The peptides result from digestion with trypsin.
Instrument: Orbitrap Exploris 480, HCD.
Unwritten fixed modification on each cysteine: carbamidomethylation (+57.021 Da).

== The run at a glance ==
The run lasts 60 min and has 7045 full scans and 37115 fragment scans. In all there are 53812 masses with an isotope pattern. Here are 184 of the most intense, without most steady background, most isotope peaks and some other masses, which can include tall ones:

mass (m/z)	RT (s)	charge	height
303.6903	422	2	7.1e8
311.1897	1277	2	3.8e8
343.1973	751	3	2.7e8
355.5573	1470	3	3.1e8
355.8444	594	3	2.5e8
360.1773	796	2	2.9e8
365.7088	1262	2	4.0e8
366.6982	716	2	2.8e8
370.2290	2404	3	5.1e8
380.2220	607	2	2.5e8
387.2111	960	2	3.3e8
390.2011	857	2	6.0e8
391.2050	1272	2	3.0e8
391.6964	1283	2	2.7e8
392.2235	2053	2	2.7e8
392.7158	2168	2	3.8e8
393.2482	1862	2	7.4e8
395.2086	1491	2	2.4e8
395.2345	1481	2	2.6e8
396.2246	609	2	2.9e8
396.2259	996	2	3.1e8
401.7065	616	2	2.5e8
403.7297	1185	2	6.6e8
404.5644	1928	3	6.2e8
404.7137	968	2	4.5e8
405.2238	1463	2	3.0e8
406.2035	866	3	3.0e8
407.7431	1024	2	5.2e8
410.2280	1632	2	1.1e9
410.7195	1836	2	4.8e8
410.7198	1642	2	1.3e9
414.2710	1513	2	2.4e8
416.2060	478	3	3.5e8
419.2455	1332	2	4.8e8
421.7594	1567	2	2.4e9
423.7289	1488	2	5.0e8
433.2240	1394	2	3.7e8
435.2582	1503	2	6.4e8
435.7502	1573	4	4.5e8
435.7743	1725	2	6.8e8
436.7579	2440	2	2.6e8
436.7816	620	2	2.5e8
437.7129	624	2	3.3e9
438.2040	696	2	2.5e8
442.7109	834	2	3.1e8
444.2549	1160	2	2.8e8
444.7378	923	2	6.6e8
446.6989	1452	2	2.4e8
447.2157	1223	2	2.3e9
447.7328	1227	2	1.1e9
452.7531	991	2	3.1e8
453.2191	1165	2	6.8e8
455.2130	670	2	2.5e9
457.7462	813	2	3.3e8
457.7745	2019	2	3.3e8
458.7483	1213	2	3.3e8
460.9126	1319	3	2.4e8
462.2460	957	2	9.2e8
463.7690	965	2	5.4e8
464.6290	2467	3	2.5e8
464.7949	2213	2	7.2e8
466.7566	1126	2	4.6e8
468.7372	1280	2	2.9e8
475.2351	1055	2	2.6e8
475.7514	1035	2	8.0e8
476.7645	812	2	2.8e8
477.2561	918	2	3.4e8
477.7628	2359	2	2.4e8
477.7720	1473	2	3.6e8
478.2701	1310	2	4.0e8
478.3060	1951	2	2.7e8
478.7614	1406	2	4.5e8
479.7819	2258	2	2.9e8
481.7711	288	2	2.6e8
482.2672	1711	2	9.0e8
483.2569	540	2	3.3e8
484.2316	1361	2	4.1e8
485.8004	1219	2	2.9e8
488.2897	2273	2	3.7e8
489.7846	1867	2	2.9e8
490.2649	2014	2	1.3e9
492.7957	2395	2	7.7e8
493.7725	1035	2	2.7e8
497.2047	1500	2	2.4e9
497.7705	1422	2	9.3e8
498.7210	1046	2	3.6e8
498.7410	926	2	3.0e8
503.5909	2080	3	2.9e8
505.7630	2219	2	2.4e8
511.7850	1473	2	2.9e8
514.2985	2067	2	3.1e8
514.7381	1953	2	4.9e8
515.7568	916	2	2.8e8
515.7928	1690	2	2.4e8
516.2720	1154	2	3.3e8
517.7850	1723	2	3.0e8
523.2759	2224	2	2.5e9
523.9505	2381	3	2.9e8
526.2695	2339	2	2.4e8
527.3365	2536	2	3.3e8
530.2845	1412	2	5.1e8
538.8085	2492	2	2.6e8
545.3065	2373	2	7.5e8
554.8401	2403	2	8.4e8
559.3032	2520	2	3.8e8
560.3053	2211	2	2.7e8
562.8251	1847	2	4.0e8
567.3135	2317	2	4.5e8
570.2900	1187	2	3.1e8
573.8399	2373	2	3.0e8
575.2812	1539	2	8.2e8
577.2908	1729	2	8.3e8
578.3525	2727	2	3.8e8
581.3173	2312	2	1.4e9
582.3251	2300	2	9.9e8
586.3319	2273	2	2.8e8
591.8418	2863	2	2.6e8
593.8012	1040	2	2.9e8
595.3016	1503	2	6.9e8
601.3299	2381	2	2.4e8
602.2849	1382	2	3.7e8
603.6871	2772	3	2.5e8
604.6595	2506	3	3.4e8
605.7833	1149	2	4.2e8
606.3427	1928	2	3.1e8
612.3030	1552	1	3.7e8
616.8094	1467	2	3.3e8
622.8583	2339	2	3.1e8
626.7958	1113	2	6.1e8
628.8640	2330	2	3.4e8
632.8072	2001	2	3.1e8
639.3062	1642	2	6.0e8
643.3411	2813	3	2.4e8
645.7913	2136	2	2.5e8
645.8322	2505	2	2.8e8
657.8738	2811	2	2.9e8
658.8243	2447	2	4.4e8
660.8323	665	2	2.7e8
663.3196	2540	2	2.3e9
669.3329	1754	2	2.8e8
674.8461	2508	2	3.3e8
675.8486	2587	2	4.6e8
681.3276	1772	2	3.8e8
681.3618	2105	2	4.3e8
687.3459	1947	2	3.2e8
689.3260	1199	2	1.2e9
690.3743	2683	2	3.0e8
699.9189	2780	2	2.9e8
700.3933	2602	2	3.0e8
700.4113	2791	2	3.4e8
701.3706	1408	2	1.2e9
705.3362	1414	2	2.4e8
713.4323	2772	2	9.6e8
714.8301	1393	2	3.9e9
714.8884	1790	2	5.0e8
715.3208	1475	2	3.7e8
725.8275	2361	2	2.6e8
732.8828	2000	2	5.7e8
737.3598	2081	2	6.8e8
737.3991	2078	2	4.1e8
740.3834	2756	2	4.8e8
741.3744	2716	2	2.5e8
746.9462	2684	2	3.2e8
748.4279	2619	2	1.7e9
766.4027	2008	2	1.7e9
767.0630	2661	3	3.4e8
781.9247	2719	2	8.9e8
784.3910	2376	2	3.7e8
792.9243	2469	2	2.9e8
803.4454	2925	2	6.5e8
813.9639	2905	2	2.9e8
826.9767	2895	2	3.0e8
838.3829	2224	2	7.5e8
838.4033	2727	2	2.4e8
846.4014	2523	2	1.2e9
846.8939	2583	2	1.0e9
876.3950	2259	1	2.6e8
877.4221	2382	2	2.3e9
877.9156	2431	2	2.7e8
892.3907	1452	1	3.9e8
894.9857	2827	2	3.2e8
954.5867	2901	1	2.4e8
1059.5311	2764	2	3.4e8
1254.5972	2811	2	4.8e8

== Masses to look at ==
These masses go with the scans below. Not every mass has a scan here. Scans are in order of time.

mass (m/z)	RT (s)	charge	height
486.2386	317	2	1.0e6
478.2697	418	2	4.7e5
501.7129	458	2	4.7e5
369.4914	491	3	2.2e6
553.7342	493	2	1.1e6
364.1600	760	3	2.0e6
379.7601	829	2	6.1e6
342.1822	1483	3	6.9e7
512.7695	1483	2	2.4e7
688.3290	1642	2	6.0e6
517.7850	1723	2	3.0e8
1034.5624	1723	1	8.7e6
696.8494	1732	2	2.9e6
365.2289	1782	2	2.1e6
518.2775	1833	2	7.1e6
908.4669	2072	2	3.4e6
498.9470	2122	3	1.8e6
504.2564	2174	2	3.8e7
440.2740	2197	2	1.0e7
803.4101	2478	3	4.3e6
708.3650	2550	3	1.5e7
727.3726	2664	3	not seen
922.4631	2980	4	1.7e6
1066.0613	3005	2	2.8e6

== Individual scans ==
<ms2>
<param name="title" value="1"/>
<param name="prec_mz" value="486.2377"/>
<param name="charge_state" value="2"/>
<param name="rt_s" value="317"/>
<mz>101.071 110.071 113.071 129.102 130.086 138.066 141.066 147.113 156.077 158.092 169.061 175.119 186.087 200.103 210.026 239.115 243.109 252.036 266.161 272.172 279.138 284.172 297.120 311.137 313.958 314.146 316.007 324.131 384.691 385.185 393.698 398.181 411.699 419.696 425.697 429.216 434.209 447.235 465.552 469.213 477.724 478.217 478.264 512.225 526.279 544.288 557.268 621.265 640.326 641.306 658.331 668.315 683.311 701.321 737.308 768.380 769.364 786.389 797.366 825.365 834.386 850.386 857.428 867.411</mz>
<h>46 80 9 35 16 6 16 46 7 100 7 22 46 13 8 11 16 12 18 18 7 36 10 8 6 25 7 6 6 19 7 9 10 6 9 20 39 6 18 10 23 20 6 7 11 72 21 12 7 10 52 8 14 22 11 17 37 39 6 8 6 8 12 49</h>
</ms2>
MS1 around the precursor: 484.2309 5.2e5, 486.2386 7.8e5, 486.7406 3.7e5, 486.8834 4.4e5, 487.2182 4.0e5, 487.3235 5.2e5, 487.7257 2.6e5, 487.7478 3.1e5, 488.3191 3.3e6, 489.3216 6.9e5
Peak annotations: a_2 = 158.092, H immonium = 110.071, y_4 = 544.288, y_5 = 658.331, b_2 = 186.087, y_1 = 147.113, Q immonium = 101.071, y_6 = 786.389, y_6-NH3 = 769.364, y_2 = 284.172, y_1-H2O = 129.102, b_3 = 314.146, p-NH3^2 = 477.724, y_7^2 = 429.216, y_6-NH3^2 = 385.185, y_2-H2O = 266.161, internal QN = 243.109, y_1-NH3 = 130.086, internal AQ = 200.103, y_7 = 857.428, y_4-H2O = 526.279, y_5-NH3 = 641.306, b_3-NH3 = 297.120, internal PYH = 398.181, b_7 = 825.365, internal NPYH = 512.225, y_6^2 = 393.698, b_2-NH3 = 169.061, a_7 = 797.366, y_3 = 447.235
Leading candidate: NAQNPYHK 0.99

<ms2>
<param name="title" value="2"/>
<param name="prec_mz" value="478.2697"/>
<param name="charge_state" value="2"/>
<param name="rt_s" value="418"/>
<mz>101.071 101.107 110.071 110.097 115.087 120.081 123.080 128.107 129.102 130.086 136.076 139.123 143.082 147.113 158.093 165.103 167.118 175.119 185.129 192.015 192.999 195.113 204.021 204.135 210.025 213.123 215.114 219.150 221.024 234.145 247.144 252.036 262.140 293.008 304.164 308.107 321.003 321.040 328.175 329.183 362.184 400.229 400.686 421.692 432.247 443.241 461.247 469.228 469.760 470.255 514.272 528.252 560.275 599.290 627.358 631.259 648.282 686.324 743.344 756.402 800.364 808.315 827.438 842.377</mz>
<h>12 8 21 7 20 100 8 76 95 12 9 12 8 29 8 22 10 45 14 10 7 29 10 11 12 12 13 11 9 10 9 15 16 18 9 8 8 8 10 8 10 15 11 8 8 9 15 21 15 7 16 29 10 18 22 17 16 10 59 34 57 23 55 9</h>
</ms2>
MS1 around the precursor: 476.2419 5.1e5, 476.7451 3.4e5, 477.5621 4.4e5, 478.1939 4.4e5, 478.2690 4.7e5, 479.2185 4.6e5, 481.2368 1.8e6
Peak annotations: y_7 = 827.438, y_1 = 175.119, y_6 = 756.402, y_5 = 627.358, y_4 = 514.272, p-NH3^2 = 469.760, y_3 = 400.229, b_4-NH3^2 = 213.123, Q immonium = 101.071, y_1-NH3 = 158.093, a_1 = 101.107, b_3 = 329.183
Leading candidate: KAELNPQR 0.99

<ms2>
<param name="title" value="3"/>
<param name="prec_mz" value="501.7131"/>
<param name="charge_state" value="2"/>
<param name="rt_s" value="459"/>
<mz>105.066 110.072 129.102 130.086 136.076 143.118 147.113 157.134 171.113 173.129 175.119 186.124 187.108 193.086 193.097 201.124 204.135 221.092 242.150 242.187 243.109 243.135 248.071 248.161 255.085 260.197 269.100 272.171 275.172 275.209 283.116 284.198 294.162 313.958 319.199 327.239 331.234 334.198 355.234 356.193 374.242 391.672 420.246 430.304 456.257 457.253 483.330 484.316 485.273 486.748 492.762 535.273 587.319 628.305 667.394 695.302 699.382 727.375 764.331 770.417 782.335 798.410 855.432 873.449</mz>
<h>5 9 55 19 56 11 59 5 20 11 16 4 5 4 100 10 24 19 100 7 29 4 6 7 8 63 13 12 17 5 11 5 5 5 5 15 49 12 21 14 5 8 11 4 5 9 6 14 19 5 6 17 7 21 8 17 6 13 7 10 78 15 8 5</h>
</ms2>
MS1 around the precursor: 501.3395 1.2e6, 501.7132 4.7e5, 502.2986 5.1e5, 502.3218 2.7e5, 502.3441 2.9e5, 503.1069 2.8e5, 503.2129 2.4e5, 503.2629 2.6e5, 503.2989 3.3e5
Peak annotations: a_2 = 193.097, y_7 = 782.335, y_1 = 147.113, Y immonium = 136.076, y_1-H2O = 129.102, b_2 = 221.092, y_1-NH3 = 130.086, y_6 = 695.302, y_5 = 535.273, y_4 = 420.246, y_7^2 = 391.672, y_7-H2O = 764.331, y_2 = 248.161, y_3 = 319.199
Leading candidate: GYSCDTATK 0.99

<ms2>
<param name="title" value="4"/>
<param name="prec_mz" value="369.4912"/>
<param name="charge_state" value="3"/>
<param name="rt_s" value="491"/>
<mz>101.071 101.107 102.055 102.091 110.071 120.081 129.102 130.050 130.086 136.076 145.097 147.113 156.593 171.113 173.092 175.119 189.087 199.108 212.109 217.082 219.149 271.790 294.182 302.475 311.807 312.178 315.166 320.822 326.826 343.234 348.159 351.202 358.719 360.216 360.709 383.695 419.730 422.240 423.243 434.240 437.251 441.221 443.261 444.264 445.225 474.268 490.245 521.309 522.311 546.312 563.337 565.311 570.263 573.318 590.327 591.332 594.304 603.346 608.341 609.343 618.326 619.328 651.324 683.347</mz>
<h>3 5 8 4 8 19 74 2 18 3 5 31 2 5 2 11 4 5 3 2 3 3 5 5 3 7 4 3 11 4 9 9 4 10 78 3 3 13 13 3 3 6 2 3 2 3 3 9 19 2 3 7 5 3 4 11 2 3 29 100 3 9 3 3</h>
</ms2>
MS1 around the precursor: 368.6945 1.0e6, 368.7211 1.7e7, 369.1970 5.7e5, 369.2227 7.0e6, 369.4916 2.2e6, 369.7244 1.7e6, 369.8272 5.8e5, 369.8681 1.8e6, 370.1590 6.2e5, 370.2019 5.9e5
Peak annotations: y_1 = 175.119, p-CH4SO^3 = 348.159, H immonium = 110.071, E immonium = 102.055, y_2 = 312.178, y_3 = 441.221, y_4 = 570.263, y_3-H2O^2 = 212.109, y_5 = 683.347, y_2^2 = 156.593
Leading candidate: M(+15.99)EM(+15.99)LEEHR 0.90

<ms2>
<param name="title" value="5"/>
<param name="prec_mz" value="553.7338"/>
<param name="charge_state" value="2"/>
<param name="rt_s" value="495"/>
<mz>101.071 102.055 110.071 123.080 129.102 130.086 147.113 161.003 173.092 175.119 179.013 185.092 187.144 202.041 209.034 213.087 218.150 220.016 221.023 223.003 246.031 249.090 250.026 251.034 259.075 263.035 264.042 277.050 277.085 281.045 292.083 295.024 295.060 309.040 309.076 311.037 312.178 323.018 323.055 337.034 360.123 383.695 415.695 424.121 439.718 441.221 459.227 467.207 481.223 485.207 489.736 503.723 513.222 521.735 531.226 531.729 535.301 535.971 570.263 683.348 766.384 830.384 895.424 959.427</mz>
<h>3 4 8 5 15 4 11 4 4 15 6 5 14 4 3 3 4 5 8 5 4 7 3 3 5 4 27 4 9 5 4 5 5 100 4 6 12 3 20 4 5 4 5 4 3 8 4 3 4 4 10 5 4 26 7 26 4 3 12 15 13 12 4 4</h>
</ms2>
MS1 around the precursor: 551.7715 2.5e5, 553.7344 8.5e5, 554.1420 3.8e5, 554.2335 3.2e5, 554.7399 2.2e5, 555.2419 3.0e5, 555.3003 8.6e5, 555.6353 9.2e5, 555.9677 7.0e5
The same neutral mass as scan 4, in a different charge state and at about the same time. The peaks in common include that scan's y_1, y_2, y_3, y_4 and y_5.
Peak annotations: p-CH4SO^2 = 521.735, y_5 = 683.348, y_1 = 175.119, y_6-CH4SO = 766.384, y_6 = 830.384, y_2 = 312.178, y_4 = 570.263, b_2 = 277.085, y_3 = 441.221, H immonium = 110.071, a_2 = 249.090, b_3-CH4SO = 360.123, b_2-H2O = 259.075, y_6^2 = 415.695, b_3 = 424.121, E immonium = 102.055, y_7 = 959.427, y_6-CH4SO^2 = 383.695, y_7-CH4SO = 895.424, b_2-CH4SO = 213.087
Leading candidate: M(+15.99)EM(+15.99)LEEHR 0.99

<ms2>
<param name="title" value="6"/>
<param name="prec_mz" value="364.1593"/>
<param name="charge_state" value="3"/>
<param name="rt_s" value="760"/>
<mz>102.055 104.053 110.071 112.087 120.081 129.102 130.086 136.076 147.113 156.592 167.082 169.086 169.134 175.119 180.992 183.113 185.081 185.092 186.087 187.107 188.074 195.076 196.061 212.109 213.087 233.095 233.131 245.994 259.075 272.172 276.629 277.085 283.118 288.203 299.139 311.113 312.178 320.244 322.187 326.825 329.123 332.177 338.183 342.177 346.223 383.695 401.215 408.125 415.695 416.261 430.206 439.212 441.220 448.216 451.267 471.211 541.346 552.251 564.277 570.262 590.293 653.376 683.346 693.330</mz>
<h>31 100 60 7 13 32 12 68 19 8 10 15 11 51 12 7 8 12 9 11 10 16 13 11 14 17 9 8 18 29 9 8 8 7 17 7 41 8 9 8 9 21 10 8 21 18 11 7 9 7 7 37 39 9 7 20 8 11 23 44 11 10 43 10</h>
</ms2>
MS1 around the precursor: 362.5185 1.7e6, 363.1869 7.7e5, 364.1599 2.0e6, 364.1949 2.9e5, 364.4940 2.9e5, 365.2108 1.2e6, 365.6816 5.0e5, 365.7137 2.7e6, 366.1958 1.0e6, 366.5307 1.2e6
Against scan 4, the neutral mass is about 16.00 Da lighter. Shared peaks include that scan's y_1, y_2, y_2^2, y_3, y_4 and y_5.
Peak annotations: M immonium = 104.053, H immonium = 110.071, y_1 = 175.119, y_4 = 570.262, y_5 = 683.346, y_2 = 312.178, y_3 = 441.220, E immonium = 102.055, b_2-H2O = 259.075, b_2-CH4SO = 213.087, y_4-H2O = 552.251, y_3-H2O^2 = 212.109, y_4-H2O^2 = 276.629, y_2^2 = 156.592, b_2 = 277.085, y_5^2 = 342.177, R-NH3 immonium = 112.087, b_3 = 408.125
Leading candidate: M(+15.99)EMLEEHR 0.75; else MEM(+15.99)LEEHR 0.25

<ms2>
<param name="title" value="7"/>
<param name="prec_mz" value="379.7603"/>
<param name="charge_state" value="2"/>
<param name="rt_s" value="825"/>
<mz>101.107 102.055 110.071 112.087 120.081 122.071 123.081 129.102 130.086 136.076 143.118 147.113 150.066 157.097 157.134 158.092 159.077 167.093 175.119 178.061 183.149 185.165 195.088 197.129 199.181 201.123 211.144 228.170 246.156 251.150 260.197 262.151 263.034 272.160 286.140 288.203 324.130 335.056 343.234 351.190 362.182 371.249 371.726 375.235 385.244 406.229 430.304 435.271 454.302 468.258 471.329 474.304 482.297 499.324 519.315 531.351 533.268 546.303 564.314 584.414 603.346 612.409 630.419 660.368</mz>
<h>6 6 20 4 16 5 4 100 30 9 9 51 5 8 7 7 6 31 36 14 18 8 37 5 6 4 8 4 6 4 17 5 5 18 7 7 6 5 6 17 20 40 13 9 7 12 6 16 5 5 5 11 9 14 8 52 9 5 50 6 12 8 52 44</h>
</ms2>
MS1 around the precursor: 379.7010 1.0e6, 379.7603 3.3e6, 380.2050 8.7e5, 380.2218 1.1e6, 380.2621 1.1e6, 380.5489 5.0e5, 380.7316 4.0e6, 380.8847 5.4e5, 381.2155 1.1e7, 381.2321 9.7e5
Peak annotations: y_1-H2O = 129.102, y_6 = 630.419, y_5 = 531.351, y_1 = 147.113, p-NH3^2 = 371.249, y_1-NH3 = 130.086, internal TGL = 272.160, y_2 = 260.197, b_5 = 499.324, b_5-NH3 = 482.297, b_6 = 612.409, b_2-NH3 = 211.144, internal TGLI = 385.244, y_4 = 430.304, a_6 = 584.414, a_1 = 101.107, a_5 = 471.329, b_2 = 228.170
Leading candidate: KVTGLIK 0.99

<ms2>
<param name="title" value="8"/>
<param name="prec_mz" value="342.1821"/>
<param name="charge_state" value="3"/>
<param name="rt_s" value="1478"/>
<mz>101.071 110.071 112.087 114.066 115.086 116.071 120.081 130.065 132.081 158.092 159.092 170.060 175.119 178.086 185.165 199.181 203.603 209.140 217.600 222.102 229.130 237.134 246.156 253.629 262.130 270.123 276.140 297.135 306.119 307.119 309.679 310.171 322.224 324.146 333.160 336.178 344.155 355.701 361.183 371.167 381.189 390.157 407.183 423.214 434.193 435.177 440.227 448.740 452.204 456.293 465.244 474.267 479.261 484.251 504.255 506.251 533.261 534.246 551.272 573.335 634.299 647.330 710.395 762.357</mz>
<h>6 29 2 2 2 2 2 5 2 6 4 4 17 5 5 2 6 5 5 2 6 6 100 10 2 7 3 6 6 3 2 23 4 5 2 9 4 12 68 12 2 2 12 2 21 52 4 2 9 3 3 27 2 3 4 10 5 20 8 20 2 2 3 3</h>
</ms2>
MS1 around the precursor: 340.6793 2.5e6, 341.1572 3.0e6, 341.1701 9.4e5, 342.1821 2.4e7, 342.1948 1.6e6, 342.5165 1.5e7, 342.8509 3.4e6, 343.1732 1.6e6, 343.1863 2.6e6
Peak annotations: y_2 = 246.156, y_3 = 361.183, b_3-NH3 = 435.177, H immonium = 110.071, y_4 = 474.267, b_3-H2O = 434.193, b_4-NH3 = 534.246, y_5 = 573.335, y_1 = 175.119, y_6^2 = 355.701, b_3 = 452.204, p-H2O^3 = 336.178, b_4 = 551.272, y_1-NH3 = 158.092, b_2-H2O = 297.135, y_2-NH3 = 229.130, internal HV = 237.134, a_1 = 101.071, internal WH = 324.146, internal HV-CO = 209.140, b_4-H2O = 533.261, b_3-H2O^2 = 217.600, y_7-NH3^2 = 440.227, y_3-NH3 = 344.155, W immonium = 159.092, y_6 = 710.395, b_4^2 = 276.140, internal HVID = 465.244, b_6-NH3 = 762.357, internal WHV = 423.214, b_5-NH3 = 647.330, y_7^2 = 448.740, R-NH3 immonium = 112.087, b_6-H2O^2 = 381.189
Leading candidate: QWHVIDAR 0.99

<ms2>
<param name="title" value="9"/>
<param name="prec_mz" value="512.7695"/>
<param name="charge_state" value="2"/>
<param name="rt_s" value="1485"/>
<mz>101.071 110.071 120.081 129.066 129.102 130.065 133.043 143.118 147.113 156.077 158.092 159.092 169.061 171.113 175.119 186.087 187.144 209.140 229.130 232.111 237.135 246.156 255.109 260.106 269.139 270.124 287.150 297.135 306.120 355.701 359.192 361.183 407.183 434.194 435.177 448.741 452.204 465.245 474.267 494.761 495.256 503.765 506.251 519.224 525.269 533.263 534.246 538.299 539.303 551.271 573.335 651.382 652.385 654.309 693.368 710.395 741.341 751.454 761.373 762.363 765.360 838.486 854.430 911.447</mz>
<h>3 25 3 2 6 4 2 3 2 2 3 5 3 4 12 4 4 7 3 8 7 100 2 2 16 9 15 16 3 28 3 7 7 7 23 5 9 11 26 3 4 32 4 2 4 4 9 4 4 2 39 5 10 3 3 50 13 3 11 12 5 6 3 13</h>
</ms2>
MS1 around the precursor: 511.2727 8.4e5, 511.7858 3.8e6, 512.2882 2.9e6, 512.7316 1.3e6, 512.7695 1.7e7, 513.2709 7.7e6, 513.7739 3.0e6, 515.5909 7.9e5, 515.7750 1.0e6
The same neutral mass as scan 8, at another charge and at about the same time. Shared peaks include scan 8's y_1, y_2, y_3, y_4, y_5, y_6, y_6^2 and y_7^2.
Peak annotations: y_2 = 246.156, y_6 = 710.395, y_5 = 573.335, p-H2O^2 = 503.765, y_6^2 = 355.701, y_4 = 474.267, H immonium = 110.071, b_3-NH3 = 435.177, b_2-H2O = 297.135, a_2 = 287.150, b_6-NH3 = 762.363, y_1 = 175.119, b_6-H2O = 761.373, internal HVID = 465.245, b_4-NH3 = 534.246, b_3 = 452.204, b_3-H2O = 434.194, y_3 = 361.183, internal HV = 237.135, internal HV-CO = 209.140, W immonium = 159.092, y_7^2 = 448.741, b_4-H2O = 533.263, y_1-NH3 = 158.092, a_1 = 101.071, y_2-NH3 = 229.130, y_6-NH3 = 693.368, b_4 = 551.271
Leading candidate: QWHVIDAR 0.99

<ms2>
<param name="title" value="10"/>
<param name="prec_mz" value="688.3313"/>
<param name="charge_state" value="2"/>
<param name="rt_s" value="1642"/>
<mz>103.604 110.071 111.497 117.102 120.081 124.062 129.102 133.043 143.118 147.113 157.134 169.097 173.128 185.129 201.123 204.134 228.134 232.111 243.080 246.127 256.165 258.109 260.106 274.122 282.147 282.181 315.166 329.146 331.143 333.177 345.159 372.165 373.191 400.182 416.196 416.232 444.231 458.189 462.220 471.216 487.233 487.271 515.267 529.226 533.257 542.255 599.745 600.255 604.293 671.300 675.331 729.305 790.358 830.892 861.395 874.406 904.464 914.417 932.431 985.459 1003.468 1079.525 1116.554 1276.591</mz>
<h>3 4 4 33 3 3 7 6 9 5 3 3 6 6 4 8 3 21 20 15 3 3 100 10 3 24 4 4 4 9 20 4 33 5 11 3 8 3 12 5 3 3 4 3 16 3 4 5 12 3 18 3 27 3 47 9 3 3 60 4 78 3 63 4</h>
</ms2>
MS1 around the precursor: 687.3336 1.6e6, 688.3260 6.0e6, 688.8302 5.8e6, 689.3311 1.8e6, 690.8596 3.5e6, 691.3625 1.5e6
Peak annotations: b_2 = 260.106, y_11 = 1003.468, y_12 = 1116.554, y_10 = 932.431, y_9 = 861.395, b_3 = 373.191, y_8 = 790.358, a_2 = 232.111, internal CLA = 345.159, y_7 = 675.331, y_5 = 533.257, internal CL-CO = 246.127, y_6 = 604.293, y_4 = 462.220, internal CLAA = 416.196, internal CL = 274.122, y_3 = 333.177, b_4 = 444.231, y_2 = 204.134, y_1-H2O = 129.102, internal LA = 185.129, C(cam) immonium = 133.043, y_1 = 147.113, y_3-H2O = 315.166, internal AAAD = 329.146, y_13 = 1276.591, y_11-H2O = 985.459, b_5 = 515.267, internal LA-CO = 157.134, a_4 = 416.232, a_5 = 487.271, internal LAA = 256.165, internal AAD = 258.109, y_10-H2O = 914.417
Leading candidate: VCLAAADAAAEEGK 0.99

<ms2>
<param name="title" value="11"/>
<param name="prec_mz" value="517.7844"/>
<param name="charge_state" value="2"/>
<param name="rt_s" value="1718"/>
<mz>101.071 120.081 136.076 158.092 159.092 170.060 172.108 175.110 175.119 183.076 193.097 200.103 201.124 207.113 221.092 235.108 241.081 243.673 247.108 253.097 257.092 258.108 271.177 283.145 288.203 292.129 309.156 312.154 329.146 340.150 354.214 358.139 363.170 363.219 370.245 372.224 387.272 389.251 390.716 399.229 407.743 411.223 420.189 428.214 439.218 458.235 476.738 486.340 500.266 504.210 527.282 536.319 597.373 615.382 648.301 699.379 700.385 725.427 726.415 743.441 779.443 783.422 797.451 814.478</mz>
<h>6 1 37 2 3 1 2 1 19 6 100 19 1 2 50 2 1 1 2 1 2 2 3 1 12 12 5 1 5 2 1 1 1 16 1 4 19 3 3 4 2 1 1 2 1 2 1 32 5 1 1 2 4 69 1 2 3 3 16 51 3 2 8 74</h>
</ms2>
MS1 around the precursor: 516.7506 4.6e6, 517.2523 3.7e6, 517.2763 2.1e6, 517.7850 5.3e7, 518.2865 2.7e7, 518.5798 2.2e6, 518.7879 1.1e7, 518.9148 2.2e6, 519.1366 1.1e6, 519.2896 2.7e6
Peak annotations: a_2 = 193.097, y_7 = 814.478, y_5 = 615.382, y_6 = 743.441, b_2 = 221.092, Y immonium = 136.076, y_4 = 486.340, y_3 = 387.272, internal AQ = 200.103, y_1 = 175.119, y_6-H2O^2 = 363.219, y_6-NH3 = 726.415, y_2 = 288.203, b_3 = 292.129, y_7-NH3 = 797.451, Q immonium = 101.071, internal AQE = 329.146, y_5-H2O = 597.373, y_6^2 = 372.224, y_7-NH3^2 = 399.229, y_2-NH3 = 271.177, y_6-H2O = 725.427, internal YA = 235.108, internal AQEV = 428.214, internal YA-CO = 207.113, internal QE = 258.108, internal AQ-CO = 172.108, y_1-NH3 = 158.092, y_7^2 = 407.743, b_4 = 420.189, y_3-NH3 = 370.245, y_4^2 = 243.673, b_6 = 648.301
Leading candidate: GYAQEVVIR 0.99

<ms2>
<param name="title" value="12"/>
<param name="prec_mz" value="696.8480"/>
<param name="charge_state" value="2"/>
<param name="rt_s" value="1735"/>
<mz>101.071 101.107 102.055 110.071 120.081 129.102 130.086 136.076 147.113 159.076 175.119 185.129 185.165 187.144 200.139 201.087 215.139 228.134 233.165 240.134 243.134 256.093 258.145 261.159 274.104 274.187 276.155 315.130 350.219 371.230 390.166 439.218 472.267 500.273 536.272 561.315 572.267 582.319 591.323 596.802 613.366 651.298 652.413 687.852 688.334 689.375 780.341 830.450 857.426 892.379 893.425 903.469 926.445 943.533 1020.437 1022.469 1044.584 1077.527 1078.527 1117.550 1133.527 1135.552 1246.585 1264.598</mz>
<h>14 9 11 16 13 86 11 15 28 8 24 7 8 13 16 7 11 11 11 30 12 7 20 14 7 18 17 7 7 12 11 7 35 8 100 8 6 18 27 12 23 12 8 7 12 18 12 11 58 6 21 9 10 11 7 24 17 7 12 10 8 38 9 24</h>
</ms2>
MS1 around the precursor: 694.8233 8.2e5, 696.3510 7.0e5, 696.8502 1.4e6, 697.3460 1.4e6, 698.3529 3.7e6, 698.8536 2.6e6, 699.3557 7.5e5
Peak annotations: y_4 = 536.272, y_1-H2O = 129.102, b_7 = 857.426, y_9 = 1135.552, b_2-H2O = 240.134, y_1 = 147.113, y_10 = 1264.598, y_8 = 1022.469, y_7 = 893.425, b_2 = 258.145, y_2 = 276.155, Y immonium = 136.076, y_6 = 780.341, b_3 = 371.230, p-NH3^2 = 688.334, internal EI = 243.134, y_5 = 651.298, internal PYE = 390.166, y_1-NH3 = 130.086, E immonium = 102.055, internal EI-CO = 215.139, b_9 = 1117.550, b_10 = 1246.585, a_1 = 101.107, b_4 = 500.273, y_3 = 439.218
Leading candidate: KEIELEDPYEK 0.99

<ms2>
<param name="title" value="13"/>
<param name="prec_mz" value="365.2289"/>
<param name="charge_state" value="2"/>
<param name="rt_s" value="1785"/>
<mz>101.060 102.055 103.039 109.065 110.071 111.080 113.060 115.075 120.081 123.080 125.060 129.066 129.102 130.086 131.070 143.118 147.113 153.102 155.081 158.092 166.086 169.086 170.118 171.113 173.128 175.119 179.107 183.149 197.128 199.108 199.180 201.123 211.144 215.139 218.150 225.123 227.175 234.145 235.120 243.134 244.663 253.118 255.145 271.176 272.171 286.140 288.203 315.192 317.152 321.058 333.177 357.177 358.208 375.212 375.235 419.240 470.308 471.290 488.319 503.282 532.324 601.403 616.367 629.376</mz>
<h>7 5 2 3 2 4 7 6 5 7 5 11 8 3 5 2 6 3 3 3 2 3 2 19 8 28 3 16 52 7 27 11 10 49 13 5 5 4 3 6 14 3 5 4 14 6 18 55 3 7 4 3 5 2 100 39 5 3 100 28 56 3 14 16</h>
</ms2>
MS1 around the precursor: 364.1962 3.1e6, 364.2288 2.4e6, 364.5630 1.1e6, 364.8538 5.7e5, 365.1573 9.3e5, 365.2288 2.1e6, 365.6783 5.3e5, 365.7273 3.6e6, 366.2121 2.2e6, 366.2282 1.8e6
Peak annotations: y_5 = 503.282, a_2 = 199.180, y_6 = 616.367, y_2 = 218.150, y_2-NH3 = 201.123, y_1-H2O = 129.102, y_1 = 147.113, b_2 = 227.175, y_3 = 333.177, y_1-NH3 = 130.086
Leading candidate: LLGLDAK 0.75; else LLDGLAK 0.15

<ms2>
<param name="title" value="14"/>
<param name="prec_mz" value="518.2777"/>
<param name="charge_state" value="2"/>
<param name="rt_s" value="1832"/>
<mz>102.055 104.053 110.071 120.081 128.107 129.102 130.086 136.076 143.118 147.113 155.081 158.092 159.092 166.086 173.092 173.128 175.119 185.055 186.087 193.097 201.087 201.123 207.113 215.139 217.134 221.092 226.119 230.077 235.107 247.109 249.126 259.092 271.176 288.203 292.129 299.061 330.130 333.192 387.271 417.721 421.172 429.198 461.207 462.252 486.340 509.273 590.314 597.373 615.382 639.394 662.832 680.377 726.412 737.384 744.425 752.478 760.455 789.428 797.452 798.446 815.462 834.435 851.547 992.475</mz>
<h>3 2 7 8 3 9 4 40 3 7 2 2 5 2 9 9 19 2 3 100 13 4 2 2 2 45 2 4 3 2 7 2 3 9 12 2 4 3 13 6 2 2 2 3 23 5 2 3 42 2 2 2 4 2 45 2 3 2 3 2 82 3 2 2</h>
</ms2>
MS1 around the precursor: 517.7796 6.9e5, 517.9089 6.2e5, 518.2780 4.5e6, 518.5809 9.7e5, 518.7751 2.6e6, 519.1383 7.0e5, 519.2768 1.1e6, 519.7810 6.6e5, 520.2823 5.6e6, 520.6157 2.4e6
Relative to scan 11, the neutral mass is about 0.99 Da heavier. The peaks in common include that scan's b_2, b_3, y_1, y_2, y_3, y_4 and y_5. Shifted by that mass: that scan's b_4 to 421.172, y_6 to 744.425, y_7 to 815.462.
Peak annotations: a_2 = 193.097, y_7 = 815.462, y_6 = 744.425, b_2 = 221.092, y_5 = 615.382, Y immonium = 136.076, y_4 = 486.340, y_1 = 175.119, internal AQ(+0.98) = 201.087, y_3 = 387.271, b_3 = 292.129, internal AQ(+0.98)-CO = 173.092, y_2 = 288.203, p-H2O^2 = 509.273, internal AQ(+0.98)E = 330.130, y_6-H2O = 726.412, E immonium = 102.055, y_2-NH3 = 271.176, y_7-H2O = 797.452, internal YA = 235.107, y_5-H2O = 597.373, internal AQ(+0.98)EV = 429.198, internal YA-CO = 207.113, y_1-NH3 = 158.092, internal Q(+0.98)E = 259.092, b_4 = 421.172
Leading candidate: GYAQ(+0.98)EVVIR 0.99

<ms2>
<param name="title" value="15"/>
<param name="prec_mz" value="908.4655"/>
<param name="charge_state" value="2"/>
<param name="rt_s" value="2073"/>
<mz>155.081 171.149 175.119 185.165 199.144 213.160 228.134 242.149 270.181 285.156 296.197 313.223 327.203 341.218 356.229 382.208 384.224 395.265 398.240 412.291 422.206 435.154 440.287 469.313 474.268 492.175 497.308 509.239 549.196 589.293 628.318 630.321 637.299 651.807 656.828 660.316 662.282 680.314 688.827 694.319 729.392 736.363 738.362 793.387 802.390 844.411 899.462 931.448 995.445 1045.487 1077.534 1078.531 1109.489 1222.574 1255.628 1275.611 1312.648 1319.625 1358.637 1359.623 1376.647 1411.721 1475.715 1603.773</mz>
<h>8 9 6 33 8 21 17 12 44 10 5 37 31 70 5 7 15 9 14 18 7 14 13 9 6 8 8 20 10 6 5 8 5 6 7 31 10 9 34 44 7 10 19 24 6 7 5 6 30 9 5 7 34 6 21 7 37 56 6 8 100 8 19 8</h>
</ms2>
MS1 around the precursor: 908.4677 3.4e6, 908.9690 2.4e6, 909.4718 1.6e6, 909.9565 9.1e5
Peak annotations: y_13 = 1376.647, b_4 = 341.218, y_12 = 1319.625, b_3 = 270.181, y_6 = 694.319, y_13-CH4SO = 1312.648, a_4 = 313.223, y_13^2 = 688.827, y_10 = 1109.489, a_2 = 185.165, y_12^2 = 660.316, y_9 = 995.445, y_7 = 793.387, b_2 = 213.160, y_12-CH4SO = 1255.628, y_4 = 509.239, y_14 = 1475.715, y_14^2 = 738.362, a_5 = 412.291, internal LN = 228.134, b_5 = 440.287, internal LGA = 242.149, internal VGQ = 285.156, y_10-CH4SO = 1045.487, y_13-NH3^2 = 680.314, a_6 = 469.313, y_6-CH4SO = 630.321, y_16 = 1603.773, y_13-NH3 = 1359.623, internal GP = 155.081, y_14-CH4SO = 1411.721, b_6 = 497.308, y_8-CH4SO = 844.411, internal GPLN = 382.208, y_7-CH4SO = 729.392, y_3 = 422.206, y_13-CH4SO^2 = 656.828, y_9-CH4SO = 931.448, y_12-NH3^2 = 651.807, y_11 = 1222.574, y_13-H2O = 1358.637, y_16^2 = 802.390, p-H2O^2 = 899.462, y_5 = 637.299, y_12-CH4SO^2 = 628.318
Leading candidate: VLGAVGPLNSDVGQSM(+15.99)QK 0.99

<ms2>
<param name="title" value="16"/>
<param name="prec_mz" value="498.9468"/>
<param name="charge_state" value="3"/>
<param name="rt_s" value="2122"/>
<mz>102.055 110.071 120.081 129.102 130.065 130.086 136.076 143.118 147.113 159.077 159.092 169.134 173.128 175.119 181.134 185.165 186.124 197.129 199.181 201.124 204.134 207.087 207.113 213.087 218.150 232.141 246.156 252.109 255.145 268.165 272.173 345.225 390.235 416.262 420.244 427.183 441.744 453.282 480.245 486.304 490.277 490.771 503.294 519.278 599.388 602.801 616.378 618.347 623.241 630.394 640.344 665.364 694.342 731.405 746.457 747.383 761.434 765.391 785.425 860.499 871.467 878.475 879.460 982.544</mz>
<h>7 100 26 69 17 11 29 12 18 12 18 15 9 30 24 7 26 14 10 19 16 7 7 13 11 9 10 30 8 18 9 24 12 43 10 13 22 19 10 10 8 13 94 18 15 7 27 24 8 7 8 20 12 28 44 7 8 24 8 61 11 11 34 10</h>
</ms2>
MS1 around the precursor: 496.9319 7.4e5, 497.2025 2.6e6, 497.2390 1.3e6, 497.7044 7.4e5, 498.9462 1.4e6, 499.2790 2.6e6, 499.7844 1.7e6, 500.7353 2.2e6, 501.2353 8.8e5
Peak annotations: y_5 = 503.294, y_4 = 416.262, b_9 = 879.460, y_1 = 175.119, y_7 = 731.405, y_6 = 616.378, b_2 = 186.124, y_3 = 345.225, b_7 = 665.364, b_5 = 453.282, internal PVA = 268.165, internal PDVD = 427.183, internal PVAPD = 480.245, y_2 = 246.156
Leading candidate: GKPVAPDVDLSAVAR 0.99
Apparently also in the isolation window: HNFLTLPR/2 at m/z 499.28, with b_2 = 252.109, y_2 = 272.173, y_4 = 486.304, y_5 = 599.388, y_6 = 746.457, y_7 = 860.499

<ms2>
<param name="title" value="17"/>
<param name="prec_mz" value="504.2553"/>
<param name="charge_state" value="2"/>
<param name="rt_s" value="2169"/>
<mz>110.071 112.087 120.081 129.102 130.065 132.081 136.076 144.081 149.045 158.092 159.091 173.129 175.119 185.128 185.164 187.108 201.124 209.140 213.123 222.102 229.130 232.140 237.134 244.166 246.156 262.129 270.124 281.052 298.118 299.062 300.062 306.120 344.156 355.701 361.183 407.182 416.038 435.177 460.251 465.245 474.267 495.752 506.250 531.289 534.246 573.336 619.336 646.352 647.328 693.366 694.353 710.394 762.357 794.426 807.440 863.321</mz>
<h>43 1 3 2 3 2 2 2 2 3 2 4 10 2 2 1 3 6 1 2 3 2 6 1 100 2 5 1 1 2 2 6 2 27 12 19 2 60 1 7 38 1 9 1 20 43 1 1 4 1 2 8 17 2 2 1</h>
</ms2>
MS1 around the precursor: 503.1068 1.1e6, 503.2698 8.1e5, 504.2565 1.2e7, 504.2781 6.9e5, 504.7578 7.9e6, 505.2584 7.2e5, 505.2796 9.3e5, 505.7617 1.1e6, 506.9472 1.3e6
Compared with scan 9, the neutral mass is about 17.03 Da lighter. Recurring here: that scan's y_1, y_2, y_3, y_4, y_5, y_6 and y_6^2. Moved by the same mass: scan 9's b_3 to 435.177, b_4 to 534.246.
Peak annotations: y_2 = 246.156, b_3 = 435.177, y_5 = 573.336, H immonium = 110.071, y_4 = 474.267, y_6^2 = 355.701, b_4 = 534.246, a_3 = 407.182, b_6 = 762.357, y_3 = 361.183, y_1 = 175.119, a_4 = 506.250, y_6 = 710.394, internal HVID = 465.245, internal HV = 237.134, internal HV-CO = 209.140, a_2 = 270.124, b_5 = 647.328, y_1-NH3 = 158.092, y_2-NH3 = 229.130, y_3-NH3 = 344.156, W immonium = 159.091, R-NH3 immonium = 112.087, b_2 = 298.118, a_5 = 619.336, y_6-NH3 = 693.366
Leading candidate: (-17.03)-QWHVIDAR 0.99

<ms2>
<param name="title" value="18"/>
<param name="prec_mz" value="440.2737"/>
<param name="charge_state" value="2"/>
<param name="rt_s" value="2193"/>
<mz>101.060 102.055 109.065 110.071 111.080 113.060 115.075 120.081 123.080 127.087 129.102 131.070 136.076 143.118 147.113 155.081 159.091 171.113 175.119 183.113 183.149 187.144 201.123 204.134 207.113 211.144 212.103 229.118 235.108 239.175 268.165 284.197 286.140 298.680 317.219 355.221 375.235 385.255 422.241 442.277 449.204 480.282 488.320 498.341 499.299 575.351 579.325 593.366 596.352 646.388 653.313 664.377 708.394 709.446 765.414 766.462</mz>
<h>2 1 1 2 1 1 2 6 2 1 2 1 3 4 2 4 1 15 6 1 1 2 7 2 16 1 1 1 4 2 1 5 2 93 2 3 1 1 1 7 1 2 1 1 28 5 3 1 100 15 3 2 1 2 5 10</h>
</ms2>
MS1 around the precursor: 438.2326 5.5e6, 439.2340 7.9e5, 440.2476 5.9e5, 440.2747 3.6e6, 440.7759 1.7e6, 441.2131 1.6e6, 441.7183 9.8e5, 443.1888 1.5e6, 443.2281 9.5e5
Peak annotations: y_6 = 596.352, y_6^2 = 298.680, y_5 = 499.299, b_2 = 171.113, y_8 = 766.462, y_4 = 442.277, y_1 = 175.119, b_3 = 284.197, a_2 = 143.118, internal PG = 155.081, y_7^2 = 355.221, y_6-NH3 = 579.325, y_3 = 385.255, internal PGG = 212.103, internal PG-CO = 127.087, internal LP-CO = 183.149, internal LP = 211.144, internal GLP = 268.165, internal PGGPL = 422.241
Leading candidate: LGLPGGPLR 0.99

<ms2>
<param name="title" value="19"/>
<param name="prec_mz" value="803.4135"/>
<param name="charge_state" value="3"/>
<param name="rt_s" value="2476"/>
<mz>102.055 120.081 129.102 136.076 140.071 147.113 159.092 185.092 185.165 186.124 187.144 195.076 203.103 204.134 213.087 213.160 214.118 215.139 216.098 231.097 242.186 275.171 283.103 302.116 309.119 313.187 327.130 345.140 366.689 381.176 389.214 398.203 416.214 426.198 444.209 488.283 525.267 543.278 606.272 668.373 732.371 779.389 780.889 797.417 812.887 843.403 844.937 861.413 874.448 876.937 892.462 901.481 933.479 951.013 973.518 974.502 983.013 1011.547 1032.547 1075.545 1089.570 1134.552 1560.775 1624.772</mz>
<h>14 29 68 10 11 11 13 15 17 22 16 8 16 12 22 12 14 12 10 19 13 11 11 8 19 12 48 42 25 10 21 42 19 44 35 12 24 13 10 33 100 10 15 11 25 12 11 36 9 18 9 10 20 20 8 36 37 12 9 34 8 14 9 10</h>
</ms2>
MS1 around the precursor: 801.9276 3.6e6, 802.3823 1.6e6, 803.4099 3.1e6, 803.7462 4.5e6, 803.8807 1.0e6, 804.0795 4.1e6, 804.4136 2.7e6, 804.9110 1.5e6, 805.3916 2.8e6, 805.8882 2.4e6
Peak annotations: y_7 = 732.371, y_1-H2O = 129.102, b_3-H2O = 327.130, b_4-H2O = 426.198, b_3 = 345.140, y_18^2 = 983.013, y_8 = 861.413, y_9 = 974.502, b_4 = 444.209, y_10 = 1075.545, y_7-CH4SO = 668.373, F immonium = 120.081, y_7^2 = 366.689, y_15^2 = 812.887, b_5-H2O = 525.267, b_2-H2O = 213.087, y_2-H2O = 186.124, y_4 = 389.214, y_17^2 = 933.479, y_18-CH4SO^2 = 951.013, a_4 = 416.214, b_2 = 231.097, y_16^2 = 876.937, internal VL-CO = 185.165, a_2 = 203.103, internal TI-CO = 187.144, y_15-CH4SO^2 = 780.889, internal NV = 214.118, a_1 = 102.055, b_5 = 543.278, internal LK = 242.186, y_2 = 204.134, y_5 = 488.283, y_10-CH4SO = 1011.547, internal TI = 215.139, internal NVV = 313.187, y_8-H2O = 843.403, internal VL = 213.160, y_16-CH4SO^2 = 844.937, y_3 = 275.171, y_1 = 147.113, y_8-CH4SO = 797.417, y_17-CH4SO^2 = 901.481, y_15 = 1624.772, internal TN = 216.098, y_19^2 = 1032.547, y_15-CH4SO = 1560.775, y_20^2 = 1089.570, internal PGM(+15.99) = 302.116
Leading candidate: ETNVVLKPGM(+15.99)TFTIEPM(+15.99)VNAGK 0.99

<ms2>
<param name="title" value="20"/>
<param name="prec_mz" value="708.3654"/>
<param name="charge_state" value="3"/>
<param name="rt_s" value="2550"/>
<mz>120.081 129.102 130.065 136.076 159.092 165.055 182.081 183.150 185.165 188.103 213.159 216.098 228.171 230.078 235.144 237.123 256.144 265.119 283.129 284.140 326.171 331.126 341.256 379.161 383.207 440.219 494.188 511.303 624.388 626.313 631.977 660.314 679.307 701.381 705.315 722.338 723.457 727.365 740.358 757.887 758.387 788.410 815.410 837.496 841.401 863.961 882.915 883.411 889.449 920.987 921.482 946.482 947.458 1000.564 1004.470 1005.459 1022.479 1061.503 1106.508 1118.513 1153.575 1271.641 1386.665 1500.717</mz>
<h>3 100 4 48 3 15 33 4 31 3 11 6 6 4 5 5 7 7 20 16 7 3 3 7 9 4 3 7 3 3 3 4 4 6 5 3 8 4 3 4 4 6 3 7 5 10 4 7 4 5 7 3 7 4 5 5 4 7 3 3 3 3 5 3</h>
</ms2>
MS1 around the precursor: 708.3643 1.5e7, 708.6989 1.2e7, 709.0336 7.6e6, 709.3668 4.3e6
Peak annotations: Y immonium = 136.076, y_1 = 182.081, a_2 = 185.165, y_2 = 283.129, internal PW = 284.140, b_2 = 213.159, b_16^2 = 863.961, internal PWV = 383.207, b_6 = 723.457, b_8 = 837.496, y_3-H2O = 379.161, y_2-H2O = 265.119, internal PW-CO = 256.144, internal DPL = 326.171, y_16-NH3^2 = 883.411, b_17^2 M+1 = 921.482, internal VKPW = 511.303, y_8-H2O = 947.458, b_13^2 = 701.381, internal VK = 228.171, internal NT = 216.098, b_17^2 = 920.987, y_9-H2O = 1004.470, y_9-NH3 = 1005.459, y_6-NH3 = 705.315, b_9 = 1000.564, y_16-H2O^2 = 882.915, y_9 = 1022.479, internal DN = 230.078, internal PWVGGY = 660.314, y_6 = 722.338, b_3 = 341.256, y_10-NH3 = 1106.508, internal NT-CO = 188.103, b_5 = 624.388, internal DNT = 331.126, W immonium = 159.092, y_4-H2O = 494.188
Leading candidate: LVKPWVGGYTGKDPLDNTY 0.99

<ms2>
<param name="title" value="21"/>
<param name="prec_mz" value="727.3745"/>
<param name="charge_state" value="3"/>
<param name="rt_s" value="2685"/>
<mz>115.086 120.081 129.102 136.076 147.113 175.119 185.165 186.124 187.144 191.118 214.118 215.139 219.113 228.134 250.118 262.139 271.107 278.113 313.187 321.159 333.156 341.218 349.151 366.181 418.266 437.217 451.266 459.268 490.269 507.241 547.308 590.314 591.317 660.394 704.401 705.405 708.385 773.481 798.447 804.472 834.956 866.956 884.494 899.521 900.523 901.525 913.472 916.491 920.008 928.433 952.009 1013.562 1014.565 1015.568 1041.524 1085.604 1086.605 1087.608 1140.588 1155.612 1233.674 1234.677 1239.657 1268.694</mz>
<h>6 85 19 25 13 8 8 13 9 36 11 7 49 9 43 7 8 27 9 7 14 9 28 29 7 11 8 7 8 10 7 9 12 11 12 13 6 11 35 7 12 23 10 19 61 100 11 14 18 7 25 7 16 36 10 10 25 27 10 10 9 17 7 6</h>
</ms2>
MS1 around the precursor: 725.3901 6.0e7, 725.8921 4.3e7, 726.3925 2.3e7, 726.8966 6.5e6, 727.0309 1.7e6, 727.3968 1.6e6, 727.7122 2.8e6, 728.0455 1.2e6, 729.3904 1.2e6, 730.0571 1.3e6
Peak annotations: F immonium = 120.081, a_2 = 250.118, y_8 = 798.447, b_3 = 349.151, b_2 = 278.113, Y immonium = 136.076, y_18^2 = 952.009, y_16^2 = 866.956, y_18-CH4SO^2 = 920.008, y_17^2 = 916.491, y_16-CH4SO^2 = 834.956, y_9 = 913.472, internal AAA = 214.118, y_17-CH4SO^2 = 884.494, y_11 = 1155.612, internal AVG = 228.134, y_1 = 175.119, a_3 = 321.159, y_5 = 459.268, y_12 = 1268.694, y_13^2 = 708.385
Leading candidate: NYAVGM(+15.99)LFLNKDPELAAAAR 0.99

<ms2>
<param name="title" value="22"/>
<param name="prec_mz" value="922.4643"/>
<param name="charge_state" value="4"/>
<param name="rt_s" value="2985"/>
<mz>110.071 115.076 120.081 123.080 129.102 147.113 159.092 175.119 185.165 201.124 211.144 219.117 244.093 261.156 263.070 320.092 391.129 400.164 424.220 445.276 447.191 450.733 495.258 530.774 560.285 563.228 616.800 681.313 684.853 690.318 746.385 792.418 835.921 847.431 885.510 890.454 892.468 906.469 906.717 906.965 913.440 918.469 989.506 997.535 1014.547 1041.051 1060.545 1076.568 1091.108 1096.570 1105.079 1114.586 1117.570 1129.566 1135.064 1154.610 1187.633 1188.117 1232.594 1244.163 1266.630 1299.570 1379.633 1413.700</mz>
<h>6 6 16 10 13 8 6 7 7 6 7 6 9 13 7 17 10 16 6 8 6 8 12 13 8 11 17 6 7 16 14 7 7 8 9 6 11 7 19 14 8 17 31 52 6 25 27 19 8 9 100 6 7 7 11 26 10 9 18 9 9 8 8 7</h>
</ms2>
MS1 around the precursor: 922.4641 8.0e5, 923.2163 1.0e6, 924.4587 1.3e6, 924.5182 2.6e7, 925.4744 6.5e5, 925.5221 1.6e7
Peak annotations: y_21^2 = 1105.079, y_18^2 = 997.535, b_10 = 989.506, b_11 = 1060.545, y_22^2 = 1154.610, y_19^2 = 1041.051, p-CH4SO^4 M+1 = 906.717, y_20^2 = 1076.568, b_13 = 1232.594, b_13^2 = 616.800, internal GDM(+15.99) = 320.092, b_9 = 918.469, F immonium = 120.081, b_14^2 = 690.318, internal FHD = 400.164, b_7 = 746.385, p-CH4SO^4 M+2 = 906.965, y_1-H2O = 129.102, b_11^2 = 530.774, y_2 = 261.156, b_10^2 = 495.258, y_16^2 = 892.468, internal AGDM(+15.99) = 391.129, internal AGD = 244.093, y_11 = 1266.630, y_21-NH3^2 = 1096.570, y_8 = 885.510, y_4 = 445.276, y_1 = 147.113, b_8 = 847.431, b_9-H2O^2 = 450.733, b_14 = 1379.633, b_5 = 560.285, p-CH4SO^4 = 906.469, y_12 = 1413.700, internal DM(+15.99) = 263.070, b_12 = 1117.570, y_10 = 1129.566, y_15^2 = 835.921, internal PL = 211.144, H immonium = 110.071, y_9 = 1014.547, b_8^2 = 424.220, b_14-H2O^2 = 681.313, internal VT = 201.124
Leading candidate: KGNPYSVTAAAGDM(+15.99)VGASPLLSGLFHDEPTIEALNK 0.99

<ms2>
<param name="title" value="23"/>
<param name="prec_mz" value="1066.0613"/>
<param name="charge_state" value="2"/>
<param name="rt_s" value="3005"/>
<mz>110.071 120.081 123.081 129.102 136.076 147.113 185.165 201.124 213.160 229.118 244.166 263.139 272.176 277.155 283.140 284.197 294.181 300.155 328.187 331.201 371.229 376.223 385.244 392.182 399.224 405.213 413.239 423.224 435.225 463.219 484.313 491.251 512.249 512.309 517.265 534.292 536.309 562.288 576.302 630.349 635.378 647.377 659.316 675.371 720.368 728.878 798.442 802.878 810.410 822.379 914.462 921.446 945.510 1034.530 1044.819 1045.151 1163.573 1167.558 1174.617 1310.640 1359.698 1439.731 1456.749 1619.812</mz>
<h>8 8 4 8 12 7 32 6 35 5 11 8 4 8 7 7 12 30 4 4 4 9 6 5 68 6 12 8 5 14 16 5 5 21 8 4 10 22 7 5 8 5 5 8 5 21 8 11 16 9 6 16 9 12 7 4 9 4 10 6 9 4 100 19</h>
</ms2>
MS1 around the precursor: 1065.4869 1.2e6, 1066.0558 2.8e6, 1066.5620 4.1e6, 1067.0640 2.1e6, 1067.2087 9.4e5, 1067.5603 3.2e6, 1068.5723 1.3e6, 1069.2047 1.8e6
Peak annotations: y_12 = 1456.749, b_4 = 399.224, b_2 = 213.160, a_2 = 185.165, internal IAD = 300.155, y_12^2 = 728.878, b_5 = 512.309, y_13 = 1619.812, a_5 = 484.313, y_13^2 = 810.410, internal ADIY = 463.219, y_2 = 294.181, internal IADI = 413.239, Y immonium = 136.076, y_4 = 536.309, y_9 = 1174.617, internal YVI = 376.223, y_7 = 945.510, y_11 = 1359.698, y_3 = 423.224, y_1-H2O = 129.102, y_6 = 798.442, y_5 = 635.378, y_2-NH3 = 277.155, b_6 = 675.371, internal YV = 263.139, F immonium = 120.081, b_3 = 284.197, internal PGQ = 283.140, y_1 = 147.113, y_3-H2O = 405.213, internal DI-CO = 201.124, internal DI = 229.118, internal PGQTQ = 512.249, y_12-NH3^2 = 720.368, a_6 = 647.377, internal PGQTQF = 659.316, internal DIY = 392.182, y_12-NH3 = 1439.731, a_4 = 371.229
Leading candidate: VIADIYPGQTQFYVIEFK 0.99

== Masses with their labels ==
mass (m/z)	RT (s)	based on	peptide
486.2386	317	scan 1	NAQNPYHK
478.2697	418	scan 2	KAELNPQR
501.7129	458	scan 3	GYSCDTATK
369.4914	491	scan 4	M(+15.99)EM(+15.99)LEEHR
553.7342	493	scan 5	M(+15.99)EM(+15.99)LEEHR
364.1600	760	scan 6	M(+15.99)EMLEEHR (site uncertain)
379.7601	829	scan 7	KVTGLIK
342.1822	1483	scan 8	QWHVIDAR
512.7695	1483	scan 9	QWHVIDAR
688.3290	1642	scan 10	VCLAAADAAAEEGK
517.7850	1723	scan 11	GYAQEVVIR
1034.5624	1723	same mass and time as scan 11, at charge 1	GYAQEVVIR
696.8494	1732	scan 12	KEIELEDPYEK
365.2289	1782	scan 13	LLGLDAK (uncertain)
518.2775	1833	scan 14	GYAQ(+0.98)EVVIR
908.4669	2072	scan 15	VLGAVGPLNSDVGQSM(+15.99)QK
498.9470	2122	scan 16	GKPVAPDVDLSAVAR
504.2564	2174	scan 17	(-17.03)-QWHVIDAR
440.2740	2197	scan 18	LGLPGGPLR
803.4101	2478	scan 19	ETNVVLKPGM(+15.99)TFTIEPM(+15.99)VNAGK
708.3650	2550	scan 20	LVKPWVGGYTGKDPLDNTY
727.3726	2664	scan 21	NYAVGM(+15.99)LFLNKDPELAAAAR
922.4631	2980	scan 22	KGNPYSVTAAAGDM(+15.99)VGASPLLSGLFHDEPTIEALNK
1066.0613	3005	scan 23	VIADIYPGQTQFYVIEFK